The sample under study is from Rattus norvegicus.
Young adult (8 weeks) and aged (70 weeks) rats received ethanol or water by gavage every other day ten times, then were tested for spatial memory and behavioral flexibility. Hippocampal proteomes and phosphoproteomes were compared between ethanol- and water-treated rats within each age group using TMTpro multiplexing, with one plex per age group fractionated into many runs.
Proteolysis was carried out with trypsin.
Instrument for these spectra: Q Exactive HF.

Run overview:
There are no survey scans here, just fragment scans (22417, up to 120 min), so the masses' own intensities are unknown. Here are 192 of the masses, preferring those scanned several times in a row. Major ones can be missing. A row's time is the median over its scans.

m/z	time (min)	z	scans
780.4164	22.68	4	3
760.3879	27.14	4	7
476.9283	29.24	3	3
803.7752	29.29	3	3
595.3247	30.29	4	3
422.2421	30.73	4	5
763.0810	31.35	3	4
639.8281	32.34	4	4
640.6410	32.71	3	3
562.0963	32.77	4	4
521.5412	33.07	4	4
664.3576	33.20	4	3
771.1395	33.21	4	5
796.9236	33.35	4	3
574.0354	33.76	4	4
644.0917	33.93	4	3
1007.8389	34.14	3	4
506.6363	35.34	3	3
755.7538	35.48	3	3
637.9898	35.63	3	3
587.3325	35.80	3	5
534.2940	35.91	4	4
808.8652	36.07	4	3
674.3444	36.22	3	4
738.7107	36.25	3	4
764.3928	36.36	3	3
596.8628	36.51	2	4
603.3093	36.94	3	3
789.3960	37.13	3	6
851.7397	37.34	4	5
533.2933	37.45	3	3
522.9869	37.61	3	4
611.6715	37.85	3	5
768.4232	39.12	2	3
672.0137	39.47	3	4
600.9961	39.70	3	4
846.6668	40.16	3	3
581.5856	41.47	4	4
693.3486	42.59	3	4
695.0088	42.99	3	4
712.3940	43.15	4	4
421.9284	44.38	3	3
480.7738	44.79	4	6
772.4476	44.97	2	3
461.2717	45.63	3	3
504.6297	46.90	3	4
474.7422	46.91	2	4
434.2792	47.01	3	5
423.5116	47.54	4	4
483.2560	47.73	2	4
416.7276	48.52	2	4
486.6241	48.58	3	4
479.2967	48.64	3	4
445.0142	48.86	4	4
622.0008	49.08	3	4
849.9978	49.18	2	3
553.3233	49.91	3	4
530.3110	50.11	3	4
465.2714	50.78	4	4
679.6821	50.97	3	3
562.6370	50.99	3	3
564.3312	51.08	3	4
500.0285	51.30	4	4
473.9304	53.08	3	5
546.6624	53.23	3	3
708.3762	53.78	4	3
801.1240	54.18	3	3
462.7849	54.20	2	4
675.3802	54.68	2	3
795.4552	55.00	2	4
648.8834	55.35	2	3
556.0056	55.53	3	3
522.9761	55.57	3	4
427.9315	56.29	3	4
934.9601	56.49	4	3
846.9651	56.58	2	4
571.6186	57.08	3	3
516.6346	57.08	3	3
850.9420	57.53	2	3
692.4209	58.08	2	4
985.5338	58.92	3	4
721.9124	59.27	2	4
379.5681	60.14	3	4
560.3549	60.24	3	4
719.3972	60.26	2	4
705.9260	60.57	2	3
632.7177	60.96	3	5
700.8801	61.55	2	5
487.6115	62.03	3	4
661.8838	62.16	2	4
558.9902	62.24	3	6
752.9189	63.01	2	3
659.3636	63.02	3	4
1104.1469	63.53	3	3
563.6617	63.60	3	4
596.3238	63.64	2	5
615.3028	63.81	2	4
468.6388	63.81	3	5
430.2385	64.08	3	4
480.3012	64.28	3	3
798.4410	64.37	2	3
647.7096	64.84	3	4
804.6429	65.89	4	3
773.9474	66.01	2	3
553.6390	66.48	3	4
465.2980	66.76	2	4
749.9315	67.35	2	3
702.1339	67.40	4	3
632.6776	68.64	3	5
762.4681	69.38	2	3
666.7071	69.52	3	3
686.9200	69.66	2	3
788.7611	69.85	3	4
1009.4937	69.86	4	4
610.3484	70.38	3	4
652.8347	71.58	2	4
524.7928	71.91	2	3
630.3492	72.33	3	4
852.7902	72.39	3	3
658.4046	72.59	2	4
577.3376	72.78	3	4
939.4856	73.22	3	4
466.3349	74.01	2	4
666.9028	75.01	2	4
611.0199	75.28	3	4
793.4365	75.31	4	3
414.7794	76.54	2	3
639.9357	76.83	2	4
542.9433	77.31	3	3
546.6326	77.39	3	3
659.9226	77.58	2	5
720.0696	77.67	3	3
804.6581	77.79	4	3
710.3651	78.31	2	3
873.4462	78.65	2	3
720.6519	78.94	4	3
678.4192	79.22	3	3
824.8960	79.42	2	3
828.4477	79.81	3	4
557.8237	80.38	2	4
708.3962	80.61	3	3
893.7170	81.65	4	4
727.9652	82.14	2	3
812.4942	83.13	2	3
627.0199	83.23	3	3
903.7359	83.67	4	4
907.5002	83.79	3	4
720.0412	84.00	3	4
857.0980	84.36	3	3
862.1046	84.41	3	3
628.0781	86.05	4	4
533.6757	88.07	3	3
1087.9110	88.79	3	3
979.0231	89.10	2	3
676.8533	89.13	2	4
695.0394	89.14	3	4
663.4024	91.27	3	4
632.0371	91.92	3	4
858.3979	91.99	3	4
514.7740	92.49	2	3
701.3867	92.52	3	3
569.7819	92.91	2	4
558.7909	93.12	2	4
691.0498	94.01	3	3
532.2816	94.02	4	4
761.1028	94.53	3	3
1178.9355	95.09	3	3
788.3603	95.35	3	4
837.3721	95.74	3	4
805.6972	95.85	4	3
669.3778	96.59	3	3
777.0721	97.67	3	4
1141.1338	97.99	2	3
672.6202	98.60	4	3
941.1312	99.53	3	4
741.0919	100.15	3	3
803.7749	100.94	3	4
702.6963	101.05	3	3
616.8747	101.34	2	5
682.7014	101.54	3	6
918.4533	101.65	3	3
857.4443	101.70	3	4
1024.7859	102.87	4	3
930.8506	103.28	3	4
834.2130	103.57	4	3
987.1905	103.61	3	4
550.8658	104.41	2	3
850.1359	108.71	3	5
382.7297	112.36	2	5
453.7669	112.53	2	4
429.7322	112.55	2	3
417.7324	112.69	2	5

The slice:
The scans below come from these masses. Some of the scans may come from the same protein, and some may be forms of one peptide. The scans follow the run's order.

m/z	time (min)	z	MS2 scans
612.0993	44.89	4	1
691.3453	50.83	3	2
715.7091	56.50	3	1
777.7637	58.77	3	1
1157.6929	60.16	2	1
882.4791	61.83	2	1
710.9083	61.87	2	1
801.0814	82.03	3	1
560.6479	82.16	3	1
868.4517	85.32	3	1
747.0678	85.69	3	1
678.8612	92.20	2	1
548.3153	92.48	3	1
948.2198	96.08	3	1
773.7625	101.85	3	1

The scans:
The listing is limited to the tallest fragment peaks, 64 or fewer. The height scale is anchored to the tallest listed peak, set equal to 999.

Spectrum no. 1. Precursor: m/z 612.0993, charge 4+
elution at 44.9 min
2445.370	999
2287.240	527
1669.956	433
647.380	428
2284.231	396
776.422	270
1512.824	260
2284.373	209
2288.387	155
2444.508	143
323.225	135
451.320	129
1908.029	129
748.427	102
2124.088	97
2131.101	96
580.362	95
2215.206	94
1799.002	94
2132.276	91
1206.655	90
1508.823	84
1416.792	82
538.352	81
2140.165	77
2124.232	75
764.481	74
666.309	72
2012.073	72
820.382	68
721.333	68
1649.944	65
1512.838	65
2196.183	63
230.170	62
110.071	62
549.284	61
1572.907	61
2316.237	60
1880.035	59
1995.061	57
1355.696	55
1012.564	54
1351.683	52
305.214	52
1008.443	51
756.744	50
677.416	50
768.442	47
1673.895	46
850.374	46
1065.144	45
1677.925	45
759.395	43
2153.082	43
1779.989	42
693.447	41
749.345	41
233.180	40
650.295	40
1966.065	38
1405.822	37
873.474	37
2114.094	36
Candidates:
#1 (tmtpro)-RADEPPPRPLPFTESK(tmtpro) | 90%
Source protein: Signal-induced proliferation-associated 1 like 3 (Sipa1l3, F1LYG2)
Interpreted peaks:
| m/z | ion |
|---|---|
| 305.214 | cleaved tag |
| 451.320 | y1 |
| 538.352 | y2 |
| 647.380 | b3 |
| 748.427 | a4 |
| 759.395 | b4-NH3 |
| 768.442 | y4 |
| 776.422 | b4 |
| 873.474 | b5 |
| 1012.564 | y6 |
| 1206.655 | b8-NH3 |
| 1416.792 | b10-NH3 |
| 1572.907 | y11 |
| 1649.944 | a12 |
| 1669.956 | y12 |
| 1677.925 | b12 |
| 1799.002 | y13 |
| 1880.035 | a14 |
| 1908.029 | b14 |
| 1995.061 | b15 |
| 2445.370 | parent |

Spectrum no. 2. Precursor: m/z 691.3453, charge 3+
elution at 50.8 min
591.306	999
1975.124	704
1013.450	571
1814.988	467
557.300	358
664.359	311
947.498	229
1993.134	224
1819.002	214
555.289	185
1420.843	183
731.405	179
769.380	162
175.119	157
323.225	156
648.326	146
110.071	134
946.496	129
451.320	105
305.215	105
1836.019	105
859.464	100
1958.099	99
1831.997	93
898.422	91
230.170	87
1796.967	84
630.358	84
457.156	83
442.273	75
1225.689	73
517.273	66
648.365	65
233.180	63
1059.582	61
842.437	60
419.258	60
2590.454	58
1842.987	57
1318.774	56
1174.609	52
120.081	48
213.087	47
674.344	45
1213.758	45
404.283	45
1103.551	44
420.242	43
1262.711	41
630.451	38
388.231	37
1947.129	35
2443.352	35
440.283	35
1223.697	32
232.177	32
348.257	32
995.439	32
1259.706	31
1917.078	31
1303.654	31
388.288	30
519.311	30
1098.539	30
Candidates:
#1 (tmtpro)-HDPDEDISQTIENVR | 99%
Source protein: Mitogen-activated protein kinase kinase kinase (Map3k9, F1LRA7)
Interpreted peaks:
| m/z | ion |
|---|---|
| 110.071 | Imm-H |
| 175.119 | y1 |
| 305.215 | cleaved tag |
| 388.231 | y3 |
| 442.273 | b1 |
| 457.156 | int. DPDE |
| 517.273 | y4 |
| 557.300 | b2 |
| 630.358 | y5 |
| 731.405 | y6 |
| 769.380 | b4 |
| 842.437 | y7-NH3 |
| 859.464 | y7 |
| 898.422 | b5 |
| 946.496 | y8 |
| 995.439 | b6-H2O |
| 1013.450 | b6 |
| 1059.582 | y9 |
| 1174.609 | y10 |
| 1303.654 | y11 |

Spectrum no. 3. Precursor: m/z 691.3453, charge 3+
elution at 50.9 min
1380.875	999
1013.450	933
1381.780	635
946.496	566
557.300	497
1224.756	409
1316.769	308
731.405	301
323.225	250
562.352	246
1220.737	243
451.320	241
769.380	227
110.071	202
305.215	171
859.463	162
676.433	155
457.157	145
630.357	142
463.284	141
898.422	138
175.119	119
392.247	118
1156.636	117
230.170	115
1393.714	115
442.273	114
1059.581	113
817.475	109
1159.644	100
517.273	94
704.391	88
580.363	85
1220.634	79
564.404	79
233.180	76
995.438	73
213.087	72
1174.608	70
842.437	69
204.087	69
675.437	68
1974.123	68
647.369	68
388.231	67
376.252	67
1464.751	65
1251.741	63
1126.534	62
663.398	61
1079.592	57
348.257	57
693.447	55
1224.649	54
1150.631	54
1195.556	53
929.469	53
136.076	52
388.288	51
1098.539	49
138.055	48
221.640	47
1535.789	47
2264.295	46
The same precursor as scan 2 and at about the same time. Recurring here: that scan's y3, y4, y5, y6, y7, y8, y9 and y10.
Candidates:
#1 (tmtpro)-HDPDEDISQTIENVR | 99%
Source protein: Mitogen-activated protein kinase kinase kinase (Map3k9, F1LRA7)
Interpreted peaks:
| m/z | ion |
|---|---|
| 110.071 | Imm-H |
| 175.119 | y1 |
| 221.640 | b1++ |
| 305.215 | cleaved tag |
| 388.231 | y3 |
| 442.273 | b1 |
| 457.157 | int. DPDE |
| 517.273 | y4 |
| 557.300 | b2 |
| 630.357 | y5 |
| 731.405 | y6 |
| 769.380 | b4 |
| 842.437 | y7-NH3 |
| 859.463 | y7 |
| 898.422 | b5 |
| 929.469 | y8-NH3 |
| 946.496 | y8 |
| 995.438 | b6-H2O |
| 1013.450 | b6 |
| 1059.581 | y9 |
| 1098.539 | a7 |
| 1126.534 | b7 |
| 1174.608 | y10 |
| 1195.556 | b8-H2O |

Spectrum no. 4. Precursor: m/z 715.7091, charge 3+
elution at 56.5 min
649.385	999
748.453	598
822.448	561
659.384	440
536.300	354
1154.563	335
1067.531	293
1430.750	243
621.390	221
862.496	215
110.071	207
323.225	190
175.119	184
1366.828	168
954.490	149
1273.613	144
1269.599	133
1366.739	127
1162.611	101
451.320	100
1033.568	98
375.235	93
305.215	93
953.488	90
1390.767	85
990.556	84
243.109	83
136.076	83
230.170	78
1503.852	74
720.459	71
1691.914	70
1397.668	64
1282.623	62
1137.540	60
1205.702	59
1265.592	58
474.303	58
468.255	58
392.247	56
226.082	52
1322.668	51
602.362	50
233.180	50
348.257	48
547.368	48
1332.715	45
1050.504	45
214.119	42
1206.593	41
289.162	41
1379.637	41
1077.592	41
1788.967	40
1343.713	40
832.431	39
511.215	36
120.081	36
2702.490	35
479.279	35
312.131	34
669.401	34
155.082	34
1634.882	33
Candidates:
#1 (tmtpro)-SSGLVNQSNMYGQVTVR at M+1 | 99%
Source protein: Large ribosomal subunit protein mL45 (Mrpl45, A0A8I5ZTB9)
Interpreted peaks:
| m/z | ion |
|---|---|
| 136.076 | Imm-Y |
| 175.119 | y1 |
| 214.119 | int. VN |
| 243.109 | int. NQ |
| 305.215 | cleaved tag |
| 375.235 | y3 |
| 392.247 | b1 |
| 474.303 | y4 |
| 479.279 | b2 |
| 536.300 | b3 |
| 602.362 | y5 |
| 621.390 | a4 |
| 649.385 | b4 |
| 659.384 | y6 |
| 720.459 | a5 |
| 748.453 | b5 |
| 822.448 | y7 |
| 862.496 | b6 |
| 953.488 | y8 |
| 954.490 | y8 isotope |
| 990.556 | b7 |
| 1050.504 | y9-NH3 |
| 1067.531 | y9 |
| 1077.592 | b8 |
| 1137.540 | y10-NH3 |
| 1154.563 | y10 |
| 1265.592 | y11-NH3 |
| 1282.623 | y11 |
| 1322.668 | b10 |
| 1379.637 | y12-NH3 |

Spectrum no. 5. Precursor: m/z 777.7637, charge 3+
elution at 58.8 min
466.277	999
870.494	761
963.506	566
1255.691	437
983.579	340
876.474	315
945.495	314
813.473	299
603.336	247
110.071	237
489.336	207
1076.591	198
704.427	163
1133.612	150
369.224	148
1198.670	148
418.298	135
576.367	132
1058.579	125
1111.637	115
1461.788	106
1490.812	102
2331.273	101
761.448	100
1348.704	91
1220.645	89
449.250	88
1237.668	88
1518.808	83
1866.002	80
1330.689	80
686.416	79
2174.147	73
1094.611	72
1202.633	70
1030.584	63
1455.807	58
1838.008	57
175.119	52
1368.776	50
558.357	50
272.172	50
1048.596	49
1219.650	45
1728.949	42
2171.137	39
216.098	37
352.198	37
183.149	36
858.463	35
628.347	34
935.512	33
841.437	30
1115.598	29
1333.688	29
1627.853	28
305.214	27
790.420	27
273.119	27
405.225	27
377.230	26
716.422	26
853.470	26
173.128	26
Candidates:
#1 (tmtpro)-LASQGDSIGSQLGPIHPPPR | 99%
Source protein: Far upstream element-binding protein 2 (Khsrp, Q99PF5)
Interpreted peaks:
| m/z | ion |
|---|---|
| 110.071 | Imm-H |
| 175.119 | y1 |
| 216.098 | int. SQ |
| 272.172 | y2 |
| 273.119 | int. SQG |
| 305.214 | cleaved tag |
| 352.198 | y3-NH3 |
| 369.224 | y3 |
| 405.225 | int. GPIH |
| 418.298 | b1 |
| 449.250 | y4-NH3 |
| 466.277 | y4 |
| 489.336 | b2 |
| 558.357 | b3-H2O |
| 576.367 | b3 |
| 603.336 | y5 |
| 628.347 | y12++ |
| 686.416 | b4-H2O |
| 704.427 | b4 |
| 716.422 | y6 |
| 761.448 | b5 |
| 813.473 | y7 |
| 853.470 | y8-NH3 |
| 858.463 | b6-H2O |
| 870.494 | y8 |
| 876.474 | b6 |
| 935.512 | a7 |
| 945.495 | b7-H2O |
| 963.506 | b7 |
| 983.579 | y9 |
| 1048.596 | a8 |
| 1058.579 | b8-H2O |
| 1076.591 | b8 |
| 1094.611 | y10-NH3 |
| 1111.637 | y10 |
| 1115.598 | b9-H2O |
| 1133.612 | b9 |
| 1198.670 | y11 |
| 1202.633 | b10-H2O |
| 1220.645 | b10 |
| 1255.691 | y12 |
| 1330.689 | b11-H2O |
| 1348.704 | b11 |
| 1368.776 | y13 |
| 1455.807 | y14 |
| 1461.788 | b12 |
| 1490.812 | a13 |
| 1518.808 | b13 |
| 1627.853 | y16 |
| 1728.949 | b15 |
| 1838.008 | a16 |
| 1866.002 | b16 |
| 2331.273 | parent |

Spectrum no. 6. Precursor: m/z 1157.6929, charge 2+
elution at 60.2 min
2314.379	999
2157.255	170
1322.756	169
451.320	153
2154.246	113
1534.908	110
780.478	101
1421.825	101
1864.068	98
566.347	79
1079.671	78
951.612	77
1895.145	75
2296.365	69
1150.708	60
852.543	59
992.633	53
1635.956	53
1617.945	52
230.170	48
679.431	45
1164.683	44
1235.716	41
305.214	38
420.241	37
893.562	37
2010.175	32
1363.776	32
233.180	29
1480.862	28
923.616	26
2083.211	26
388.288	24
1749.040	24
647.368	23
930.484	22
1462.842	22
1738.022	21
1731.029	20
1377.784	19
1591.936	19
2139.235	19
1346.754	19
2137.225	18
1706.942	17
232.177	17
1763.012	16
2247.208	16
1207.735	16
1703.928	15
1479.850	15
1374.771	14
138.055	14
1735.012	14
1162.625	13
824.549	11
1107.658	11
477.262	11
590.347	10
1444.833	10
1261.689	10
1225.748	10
Candidates:
#1 (tmtpro)-DK(tmtpro)VQAGDVITIDK(tmtpro) | 99%
Source protein: RuvB-like helicase (Ruvbl2, A0A8I6AAZ0)
Interpreted peaks:
| m/z | ion |
|---|---|
| 305.214 | cleaved tag |
| 420.241 | b1 |
| 451.320 | y1 |
| 566.347 | y2 |
| 679.431 | y3 |
| 780.478 | y4 |
| 824.549 | a2 |
| 852.543 | b2 |
| 893.562 | y5 |
| 923.616 | a3 |
| 951.612 | b3 |
| 992.633 | y6 |
| 1079.671 | b4 |
| 1107.658 | y7 |
| 1150.708 | b5 |
| 1164.683 | y8 |
| 1207.735 | b6 |
| 1235.716 | y9 |
| 1322.756 | b7 |
| 1346.754 | y10-NH3 |
| 1363.776 | y10 |
| 1421.825 | b8 |
| 1444.833 | y11-H2O |
| 1462.842 | y11 |
| 1534.908 | b9 |
| 1617.945 | b10-H2O |
| 1635.956 | b10 |
| 1731.029 | b11-H2O |
| 1749.040 | b11 |
| 1864.068 | b12 |
| 1895.145 | y12 |
| 2314.379 | parent |

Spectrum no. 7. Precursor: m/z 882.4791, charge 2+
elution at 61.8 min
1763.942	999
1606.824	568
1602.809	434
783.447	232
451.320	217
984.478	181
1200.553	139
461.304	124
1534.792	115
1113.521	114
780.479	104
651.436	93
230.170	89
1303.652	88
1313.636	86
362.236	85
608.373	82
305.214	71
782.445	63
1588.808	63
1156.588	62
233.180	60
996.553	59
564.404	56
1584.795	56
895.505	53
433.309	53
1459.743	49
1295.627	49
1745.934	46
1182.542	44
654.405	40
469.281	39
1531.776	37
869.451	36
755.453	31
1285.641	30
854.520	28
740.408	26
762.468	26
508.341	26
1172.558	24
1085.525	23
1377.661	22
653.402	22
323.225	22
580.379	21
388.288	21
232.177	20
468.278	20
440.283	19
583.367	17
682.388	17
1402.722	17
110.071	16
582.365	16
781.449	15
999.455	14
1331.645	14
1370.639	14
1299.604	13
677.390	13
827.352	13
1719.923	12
Candidates:
#1 (tmtpro)-GVFC(cam)TDESIK(tmtpro) | 99%
Source protein: Phospholipid phosphatase 1 (Plpp1, O08564)
Interpreted peaks:
| m/z | ion |
|---|---|
| 305.214 | cleaved tag |
| 362.236 | b1 |
| 433.309 | a2 |
| 451.320 | y1 |
| 461.304 | b2 |
| 564.404 | y2 |
| 580.379 | a3 |
| 608.373 | b3 |
| 651.436 | y3 |
| 762.468 | y4-H2O |
| 780.479 | y4 |
| 869.451 | b5 |
| 895.505 | y5 |
| 984.478 | b6 |
| 996.553 | y6 |
| 1085.525 | a7 |
| 1113.521 | b7 |
| 1156.588 | y7 |
| 1172.558 | a8 |
| 1182.542 | b8-H2O |
| 1200.553 | b8 |
| 1285.641 | y8-H2O |
| 1295.627 | b9-H2O |
| 1303.652 | y8 |
| 1313.636 | b9 |
| 1402.722 | y9 |
| 1763.942 | parent |

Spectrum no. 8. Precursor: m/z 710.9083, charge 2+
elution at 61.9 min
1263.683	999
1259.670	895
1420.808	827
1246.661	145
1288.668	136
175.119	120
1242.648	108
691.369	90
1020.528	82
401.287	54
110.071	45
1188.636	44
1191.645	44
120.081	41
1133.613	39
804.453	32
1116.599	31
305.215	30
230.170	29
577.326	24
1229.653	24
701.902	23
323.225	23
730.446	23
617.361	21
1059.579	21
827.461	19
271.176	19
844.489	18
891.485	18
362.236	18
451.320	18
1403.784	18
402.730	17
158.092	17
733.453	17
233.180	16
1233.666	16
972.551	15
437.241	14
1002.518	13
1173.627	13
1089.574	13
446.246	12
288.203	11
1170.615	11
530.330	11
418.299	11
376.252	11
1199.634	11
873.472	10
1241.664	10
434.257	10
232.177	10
Candidates:
#1 (tmtpro)-GSQNLSELLR | 99%
Source protein: Signal-induced proliferation-associated 1 like 3 (Sipa1l3, F1LYG2)
Interpreted peaks:
| m/z | ion |
|---|---|
| 158.092 | y1-NH3 |
| 175.119 | y1 |
| 271.176 | y2-NH3 |
| 288.203 | y2 |
| 305.215 | cleaved tag |
| 362.236 | b1 |
| 401.287 | y3 |
| 530.330 | y4 |
| 577.326 | b3 |
| 617.361 | y5 |
| 691.369 | b4 |
| 701.902 | parent-H2O++ |
| 730.446 | y6 |
| 804.453 | b5 |
| 827.461 | y7-NH3 |
| 844.489 | y7 |
| 873.472 | b6-H2O |
| 891.485 | b6 |
| 972.551 | y8 |
| 1002.518 | b7-H2O |
| 1020.528 | b7 |
| 1059.579 | y9 |
| 1133.613 | b8 |
| 1420.808 | parent |

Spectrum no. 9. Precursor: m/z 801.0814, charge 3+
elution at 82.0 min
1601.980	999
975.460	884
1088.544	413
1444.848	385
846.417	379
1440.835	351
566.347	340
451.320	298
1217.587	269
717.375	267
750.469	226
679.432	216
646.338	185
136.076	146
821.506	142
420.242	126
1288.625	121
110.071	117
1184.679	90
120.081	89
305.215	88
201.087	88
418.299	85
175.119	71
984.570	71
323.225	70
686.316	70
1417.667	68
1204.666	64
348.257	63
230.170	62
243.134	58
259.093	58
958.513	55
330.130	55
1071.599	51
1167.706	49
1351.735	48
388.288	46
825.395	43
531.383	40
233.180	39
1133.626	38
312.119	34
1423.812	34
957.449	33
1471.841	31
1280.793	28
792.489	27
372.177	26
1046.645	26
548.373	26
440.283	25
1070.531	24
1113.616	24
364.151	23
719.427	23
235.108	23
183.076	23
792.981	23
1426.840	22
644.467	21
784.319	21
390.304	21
Candidates:
#1 (tmtpro)-DPEAEEIEAEYAALDK(tmtpro) | 99%
Source protein: Ankyrin repeat and IBR domain-containing protein 1 (Ankib1, D4A731)
Interpreted peaks:
| m/z | ion |
|---|---|
| 136.076 | Imm-Y |
| 183.076 | int. EA-H2O |
| 201.087 | int. EA |
| 235.108 | int. YA |
| 243.134 | int. EI |
| 259.093 | int. EE |
| 305.215 | cleaved tag |
| 312.119 | int. EAE-H2O |
| 330.130 | int. EAE |
| 364.151 | int. AEY |
| 372.177 | int. EEI |
| 420.242 | b1 |
| 451.320 | y1 |
| 566.347 | y2 |
| 646.338 | b3 |
| 679.432 | y3 |
| 717.375 | b4 |
| 750.469 | y4 |
| 821.506 | y5 |
| 846.417 | b5 |
| 957.449 | b6-H2O |
| 975.460 | b6 |
| 984.570 | y6 |
| 1070.531 | b7-H2O |
| 1088.544 | b7 |
| 1113.616 | y7 |
| 1217.587 | b8 |
| 1288.625 | b9 |
| 1417.667 | b10 |

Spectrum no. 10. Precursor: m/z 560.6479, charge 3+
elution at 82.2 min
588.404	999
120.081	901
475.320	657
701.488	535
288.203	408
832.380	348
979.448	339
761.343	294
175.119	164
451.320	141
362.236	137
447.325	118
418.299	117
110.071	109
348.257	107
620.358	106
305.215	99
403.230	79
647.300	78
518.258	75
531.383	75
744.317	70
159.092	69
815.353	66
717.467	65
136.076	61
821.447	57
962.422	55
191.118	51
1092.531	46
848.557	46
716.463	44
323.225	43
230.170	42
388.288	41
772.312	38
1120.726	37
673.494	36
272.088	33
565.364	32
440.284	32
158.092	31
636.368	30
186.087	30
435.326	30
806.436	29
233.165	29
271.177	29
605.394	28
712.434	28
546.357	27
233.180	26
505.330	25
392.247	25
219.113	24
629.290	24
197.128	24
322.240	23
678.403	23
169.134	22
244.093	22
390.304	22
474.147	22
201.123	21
Candidates:
#1 (tmtpro)-GIIIFANEDDIR | 99%
Source protein: Metabotropic glutamate receptor 4 (Grm4, P31423) (or a close relative)
Interpreted peaks:
| m/z | ion |
|---|---|
| 120.081 | Imm-F |
| 158.092 | y1-NH3 |
| 175.119 | y1 |
| 186.087 | int. AN |
| 191.118 | int. FA-CO |
| 219.113 | int. FA |
| 244.093 | int. NE |
| 271.177 | y2-NH3 |
| 288.203 | y2 |
| 305.215 | cleaved tag |
| 362.236 | b1 |
| 403.230 | y3 |
| 447.325 | a2 |
| 474.147 | int. NEDD |
| 475.320 | b2 |
| 518.258 | y4 |
| 588.404 | b3 |
| 629.290 | y5-H2O |
| 647.300 | y5 |
| 673.494 | a4 |
| 701.488 | b4 |
| 744.317 | y6-NH3 |
| 761.343 | y6 |
| 815.353 | y7-NH3 |
| 832.380 | y7 |
| 848.557 | b5 |
| 962.422 | y8-NH3 |
| 979.448 | y8 |
| 1092.531 | y9 |

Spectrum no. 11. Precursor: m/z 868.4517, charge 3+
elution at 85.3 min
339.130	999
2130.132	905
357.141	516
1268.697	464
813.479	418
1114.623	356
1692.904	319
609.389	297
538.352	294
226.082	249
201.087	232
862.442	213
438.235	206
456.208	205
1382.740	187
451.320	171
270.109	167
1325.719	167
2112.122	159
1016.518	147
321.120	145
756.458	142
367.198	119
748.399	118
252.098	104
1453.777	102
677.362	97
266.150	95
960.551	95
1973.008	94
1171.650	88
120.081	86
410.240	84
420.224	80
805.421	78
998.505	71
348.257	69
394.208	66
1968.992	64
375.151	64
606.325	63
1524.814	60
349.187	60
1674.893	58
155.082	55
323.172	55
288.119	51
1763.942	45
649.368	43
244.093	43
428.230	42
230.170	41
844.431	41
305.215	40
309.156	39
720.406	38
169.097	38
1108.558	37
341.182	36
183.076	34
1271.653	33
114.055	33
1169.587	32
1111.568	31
Candidates:
#1 (ac)-ASSSVPPATAPAAAGGPGPGFGFASK(tmtpro) | 99%
Source protein: Phosphatidylinositol 5-phosphate 4-kinase type-2 gamma (Pip4k2c, O88370)
Interpreted peaks:
| m/z | ion |
|---|---|
| 114.055 | b1 |
| 120.081 | Imm-F |
| 155.082 | int. GP |
| 169.097 | int. PA |
| 183.076 | b2-H2O |
| 201.087 | b2 |
| 266.150 | int. PPA |
| 270.109 | b3-H2O |
| 288.119 | b3 |
| 305.215 | cleaved tag |
| 309.156 | int. GPGP |
| 341.182 | int. PATA |
| 357.141 | b4-H2O |
| 367.198 | int. PPAT |
| 375.151 | b4 |
| 438.235 | int. PPATA |
| 451.320 | y1 |
| 456.208 | b5-H2O |
| 538.352 | y2 |
| 609.389 | y3 |
| 756.458 | y4 |
| 813.479 | y5 |
| 862.442 | parent-H2O+++ |
| 960.551 | y6 |
| 1114.623 | y8 |
| 1171.650 | y9 |
| 1268.697 | y10 |
| 1325.719 | y11 |
| 1382.740 | y12 |
| 1453.777 | y13 |
| 1524.814 | y14 |
| 1674.893 | y16-H2O |
| 1692.904 | y16 |
| 1763.942 | y17 |
| 2112.122 | y21-H2O |
| 2130.132 | y21 |

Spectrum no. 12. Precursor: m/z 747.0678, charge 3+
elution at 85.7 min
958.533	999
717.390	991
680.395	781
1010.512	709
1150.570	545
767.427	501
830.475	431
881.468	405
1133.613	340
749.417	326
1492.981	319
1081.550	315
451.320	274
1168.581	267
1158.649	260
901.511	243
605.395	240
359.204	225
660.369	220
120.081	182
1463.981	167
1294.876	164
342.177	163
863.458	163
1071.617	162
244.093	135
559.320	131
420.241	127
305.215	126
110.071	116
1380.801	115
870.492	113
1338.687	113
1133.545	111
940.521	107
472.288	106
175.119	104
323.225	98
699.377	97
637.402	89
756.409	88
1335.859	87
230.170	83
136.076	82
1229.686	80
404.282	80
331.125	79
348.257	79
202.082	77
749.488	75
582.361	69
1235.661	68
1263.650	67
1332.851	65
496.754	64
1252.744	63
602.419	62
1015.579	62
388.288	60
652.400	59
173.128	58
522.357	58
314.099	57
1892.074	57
Candidates:
#1 (tmtpro)-DFLSNEASLGAIGTSLPSR | 99%
Source protein: Ankyrin repeat and IBR domain-containing protein 1 (Ankib1, D4A731)
Interpreted peaks:
| m/z | ion |
|---|---|
| 120.081 | Imm-F |
| 175.119 | y1 |
| 202.082 | int. SN |
| 244.093 | int. NE |
| 305.215 | cleaved tag |
| 331.125 | int. SNE |
| 342.177 | y3-NH3 |
| 359.204 | y3 |
| 420.241 | b1 |
| 472.288 | y4 |
| 559.320 | y5 |
| 652.400 | a3 |
| 660.369 | y6 |
| 680.395 | b3 |
| 699.377 | y7-H2O |
| 717.390 | y7 |
| 749.417 | b4-H2O |
| 767.427 | b4 |
| 830.475 | y8 |
| 863.458 | b5-H2O |
| 881.468 | b5 |
| 901.511 | y9 |
| 940.521 | y10-H2O |
| 958.533 | y10 |
| 1010.512 | b6 |
| 1071.617 | y11 |
| 1081.550 | b7 |
| 1150.570 | b8-H2O |
| 1158.649 | y12 |
| 1168.581 | b8 |
| 1229.686 | y13 |
| 1263.650 | b9-H2O |
| 1338.687 | b10 |

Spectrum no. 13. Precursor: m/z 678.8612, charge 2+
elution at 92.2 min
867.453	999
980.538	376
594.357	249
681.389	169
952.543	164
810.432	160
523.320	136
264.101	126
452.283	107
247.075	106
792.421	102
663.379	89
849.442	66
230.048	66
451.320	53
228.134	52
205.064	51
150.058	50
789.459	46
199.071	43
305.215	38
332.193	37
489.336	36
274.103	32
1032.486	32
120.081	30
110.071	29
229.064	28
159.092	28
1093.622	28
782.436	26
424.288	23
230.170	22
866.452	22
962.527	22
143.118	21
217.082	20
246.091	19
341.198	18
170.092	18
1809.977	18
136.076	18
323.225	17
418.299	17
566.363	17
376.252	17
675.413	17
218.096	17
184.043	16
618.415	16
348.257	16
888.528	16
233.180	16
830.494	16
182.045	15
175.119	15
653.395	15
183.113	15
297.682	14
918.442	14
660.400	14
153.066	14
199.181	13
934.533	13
Candidates:
#1 (tmtpro)-FAASEGLINM | 99%
Source protein: ELMO domain containing 1 (Elmod1, A0A8I6GJG9)
Interpreted peaks:
| m/z | ion |
|---|---|
| 120.081 | Imm-F |
| 150.058 | y1 |
| 199.071 | int. SE-H2O |
| 217.082 | int. SE |
| 228.134 | int. IN |
| 246.091 | y2-H2O |
| 247.075 | y2-NH3 |
| 264.101 | y2 |
| 274.103 | int. SEG |
| 305.215 | cleaved tag |
| 424.288 | a1 |
| 452.283 | b1 |
| 523.320 | b2 |
| 566.363 | a3 |
| 594.357 | b3 |
| 653.395 | a4 |
| 663.379 | b4-H2O |
| 681.389 | b4 |
| 782.436 | a5 |
| 792.421 | b5-H2O |
| 810.432 | b5 |
| 849.442 | b6-H2O |
| 867.453 | b6 |
| 952.543 | a7 |
| 962.527 | b7-H2O |
| 980.538 | b7 |
| 1093.622 | b8 |

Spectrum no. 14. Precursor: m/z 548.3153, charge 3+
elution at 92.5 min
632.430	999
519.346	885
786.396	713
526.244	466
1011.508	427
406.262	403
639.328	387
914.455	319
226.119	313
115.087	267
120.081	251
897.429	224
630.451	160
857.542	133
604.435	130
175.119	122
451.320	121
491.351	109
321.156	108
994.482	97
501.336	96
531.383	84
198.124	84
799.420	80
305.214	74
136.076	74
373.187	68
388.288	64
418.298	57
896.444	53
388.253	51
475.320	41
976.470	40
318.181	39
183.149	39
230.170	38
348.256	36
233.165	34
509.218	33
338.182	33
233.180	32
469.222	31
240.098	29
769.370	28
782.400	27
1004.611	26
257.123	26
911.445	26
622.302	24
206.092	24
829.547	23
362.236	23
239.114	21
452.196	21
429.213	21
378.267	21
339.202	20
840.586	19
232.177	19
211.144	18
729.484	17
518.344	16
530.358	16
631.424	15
Candidates:
#1 (tmtpro)-TLLPQFLGMYR | 99%
Source protein: Phosphatidylinositol 5-phosphate 4-kinase type-2 gamma (Pip4k2c, O88370) (or a close relative)
Interpreted peaks:
| m/z | ion |
|---|---|
| 120.081 | Imm-F |
| 136.076 | Imm-Y |
| 175.119 | y1 |
| 183.149 | int. LP-CO |
| 198.124 | int. PQ-CO |
| 211.144 | int. LP |
| 226.119 | int. PQ |
| 305.214 | cleaved tag |
| 318.181 | int. FLG |
| 321.156 | y2-NH3 |
| 338.182 | y2 |
| 339.202 | int. LPQ |
| 373.187 | int. PQF |
| 378.267 | a1 |
| 406.262 | b1 |
| 452.196 | y3-NH3 |
| 469.222 | y3 |
| 491.351 | a2 |
| 501.336 | b2-H2O |
| 509.218 | y4-NH3 |
| 519.346 | b2 |
| 526.244 | y4 |
| 604.435 | a3 |
| 622.302 | y5-NH3 |
| 632.430 | b3 |
| 639.328 | y5 |
| 729.484 | b4 |
| 769.370 | y6-NH3 |
| 786.396 | y6 |
| 829.547 | a5 |
| 857.542 | b5 |
| 897.429 | y7-NH3 |
| 914.455 | y7 |
| 994.482 | y8-NH3 |
| 1004.611 | b6 |
| 1011.508 | y8 |

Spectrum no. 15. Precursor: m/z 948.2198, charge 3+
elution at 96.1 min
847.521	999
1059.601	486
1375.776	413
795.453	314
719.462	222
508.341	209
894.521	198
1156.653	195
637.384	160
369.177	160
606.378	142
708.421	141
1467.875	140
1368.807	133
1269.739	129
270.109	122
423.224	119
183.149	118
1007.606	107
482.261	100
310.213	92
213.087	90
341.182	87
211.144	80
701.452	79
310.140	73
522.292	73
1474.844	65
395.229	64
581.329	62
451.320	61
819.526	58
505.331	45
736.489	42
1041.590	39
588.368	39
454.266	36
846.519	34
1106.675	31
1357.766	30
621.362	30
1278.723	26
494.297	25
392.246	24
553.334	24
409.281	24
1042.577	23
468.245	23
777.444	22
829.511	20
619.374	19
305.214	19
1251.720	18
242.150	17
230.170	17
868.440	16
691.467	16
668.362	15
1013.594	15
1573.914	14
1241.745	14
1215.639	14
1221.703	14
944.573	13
Candidates:
#1 (tmtpro)-SLTLQPDPIVVPGDVIVSAEGK(tmtpro) | 99%
Source protein: Ganglioside GM2 activator (Gm2a, A0A8I6A5G9)
Interpreted peaks:
| m/z | ion |
|---|---|
| 183.149 | int. PI-CO |
| 211.144 | int. PI |
| 213.087 | int. PD |
| 242.150 | int. LQ |
| 270.109 | int. PGD |
| 305.214 | cleaved tag |
| 310.140 | int. PDP |
| 310.213 | int. PIV |
| 369.177 | int. VPGD |
| 392.246 | b1 |
| 409.281 | int. PIVV |
| 423.224 | int. PDPI |
| 451.320 | y1 |
| 482.261 | int. PGDVI |
| 505.331 | b2 |
| 508.341 | y2 |
| 522.292 | int. PDPIV |
| 581.329 | int. PGDVIV |
| 588.368 | b3-H2O |
| 606.378 | b3 |
| 619.374 | y3-H2O |
| 621.362 | int. PDPIVV |
| 637.384 | y3 |
| 691.467 | a4 |
| 701.452 | b4-H2O |
| 708.421 | y4 |
| 719.462 | b4 |
| 777.444 | y5-H2O |
| 795.453 | y5 |
| 819.526 | a5 |
| 829.511 | b5-H2O |
| 847.521 | b5 |
| 894.521 | y6 |
| 944.573 | b6 |
| 1007.606 | y7 |
| 1041.590 | b7-H2O |
| 1042.577 | b7-NH3 |
| 1059.601 | b7 |
| 1106.675 | y8 |
| 1156.653 | b8 |
| 1221.703 | y9 |
| 1241.745 | a9 |
| 1251.720 | b9-H2O |
| 1269.739 | b9 |
| 1278.723 | y10 |
| 1357.766 | y11-H2O |
| 1368.807 | b10 |
| 1375.776 | y11 |
| 1467.875 | b11 |
| 1474.844 | y12 |
| 1573.914 | y13 |

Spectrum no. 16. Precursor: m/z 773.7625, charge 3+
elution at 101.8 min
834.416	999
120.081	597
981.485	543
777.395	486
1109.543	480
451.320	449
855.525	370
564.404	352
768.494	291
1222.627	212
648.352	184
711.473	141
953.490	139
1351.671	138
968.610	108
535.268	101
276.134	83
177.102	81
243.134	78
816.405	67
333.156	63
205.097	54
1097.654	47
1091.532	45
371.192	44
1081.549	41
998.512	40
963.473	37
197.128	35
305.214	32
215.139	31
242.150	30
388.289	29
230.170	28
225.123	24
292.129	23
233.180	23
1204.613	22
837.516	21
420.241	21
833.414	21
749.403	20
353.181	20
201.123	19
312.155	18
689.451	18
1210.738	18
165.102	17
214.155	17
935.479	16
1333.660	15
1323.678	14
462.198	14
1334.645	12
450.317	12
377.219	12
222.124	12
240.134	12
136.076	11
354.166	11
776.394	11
Candidates:
#1 (tmtpro)-DDLEGFQLEISGFLK(tmtpro) | 99%
Source protein: Family with sequence similarity 98, member B (Fam98b, D4AE02)
Interpreted peaks:
| m/z | ion |
|---|---|
| 120.081 | Imm-F |
| 177.102 | int. GF-CO |
| 201.123 | int. IS |
| 205.097 | int. GF |
| 214.155 | int. QL-CO |
| 215.139 | int. LE-CO |
| 225.123 | int. LE-H2O |
| 242.150 | int. QL |
| 243.134 | int. LE |
| 276.134 | int. FQ |
| 292.129 | int. SGF |
| 305.214 | cleaved tag |
| 333.156 | int. GFQ |
| 353.181 | int. QLE-H2O |
| 371.192 | int. QLE |
| 420.241 | b1 |
| 451.320 | y1 |
| 462.198 | int. EGFQ |
| 535.268 | b2 |
| 564.404 | y2 |
| 648.352 | b3 |
| 711.473 | y3 |
| 749.403 | a4 |
| 768.494 | y4 |
| 777.395 | b4 |
| 816.405 | b5-H2O |
| 834.416 | b5 |
| 837.516 | y5-H2O |
| 855.525 | y5 |
| 953.490 | a6 |
| 963.473 | b6-H2O |
| 968.610 | y6 |
| 981.485 | b6 |
| 1081.549 | a7 |
| 1091.532 | b7-H2O |
| 1097.654 | y7 |
| 1109.543 | b7 |
| 1204.613 | b8-H2O |
| 1210.738 | y8 |
| 1222.627 | b8 |
| 1323.678 | a9 |
| 1333.660 | b9-H2O |
| 1334.645 | b9-NH3 |
| 1351.671 | b9 |

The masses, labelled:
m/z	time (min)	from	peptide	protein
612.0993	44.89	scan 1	(tmtpro)-RADEPPPRPLPFTESK(tmtpro)	Sipa1l3
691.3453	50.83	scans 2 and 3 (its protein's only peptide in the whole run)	(tmtpro)-HDPDEDISQTIENVR	Map3k9 (rests on one peptide)
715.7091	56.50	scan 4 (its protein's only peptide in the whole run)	(tmtpro)-SSGLVNQSNMYGQVTVR at M+1	Mrpl45 (rests on one peptide)
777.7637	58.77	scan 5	(tmtpro)-LASQGDSIGSQLGPIHPPPR	Khsrp
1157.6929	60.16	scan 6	(tmtpro)-DK(tmtpro)VQAGDVITIDK(tmtpro)	Ruvbl2
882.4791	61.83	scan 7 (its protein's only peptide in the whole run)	(tmtpro)-GVFC(cam)TDESIK(tmtpro)	Plpp1 (rests on one peptide)
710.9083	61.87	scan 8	(tmtpro)-GSQNLSELLR	Sipa1l3
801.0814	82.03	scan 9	(tmtpro)-DPEAEEIEAEYAALDK(tmtpro)	Ankib1
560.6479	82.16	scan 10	(tmtpro)-GIIIFANEDDIR	Grm4 (or a close relative)
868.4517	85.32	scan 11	(ac)-ASSSVPPATAPAAAGGPGPGFGFASK(tmtpro)	Pip4k2c
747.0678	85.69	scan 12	(tmtpro)-DFLSNEASLGAIGTSLPSR	Ankib1
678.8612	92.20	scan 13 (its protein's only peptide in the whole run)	(tmtpro)-FAASEGLINM	Elmod1 (rests on one peptide)
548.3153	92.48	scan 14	(tmtpro)-TLLPQFLGMYR	Pip4k2c (or a close relative)
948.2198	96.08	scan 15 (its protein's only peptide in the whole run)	(tmtpro)-SLTLQPDPIVVPGDVIVSAEGK(tmtpro)	Gm2a (rests on one peptide)
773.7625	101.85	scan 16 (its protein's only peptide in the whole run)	(tmtpro)-DDLEGFQLEISGFLK(tmtpro)	Fam98b (rests on one peptide)

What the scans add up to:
- Scans 1 and 8: 2 peptides of Signal-induced proliferation-associated 1 like 3 (Sipa1l3, F1LYG2). These scans cover residues 228-237 and 1455-1470 of its 1776 residues.
- Scans 9 and 12: 2 peptides of Ankyrin repeat and IBR domain-containing protein 1 (Ankib1, D4A731). These scans cover residues 207-222 and 878-896 of its 1091 residues.
- Scans 11 and 14: 2 peptides of Phosphatidylinositol 5-phosphate 4-kinase type-2 gamma (Pip4k2c, O88370). These scans cover residues 2-27 and 180-190 of its 420 residues. 1 of the peptides could also come from a close relative.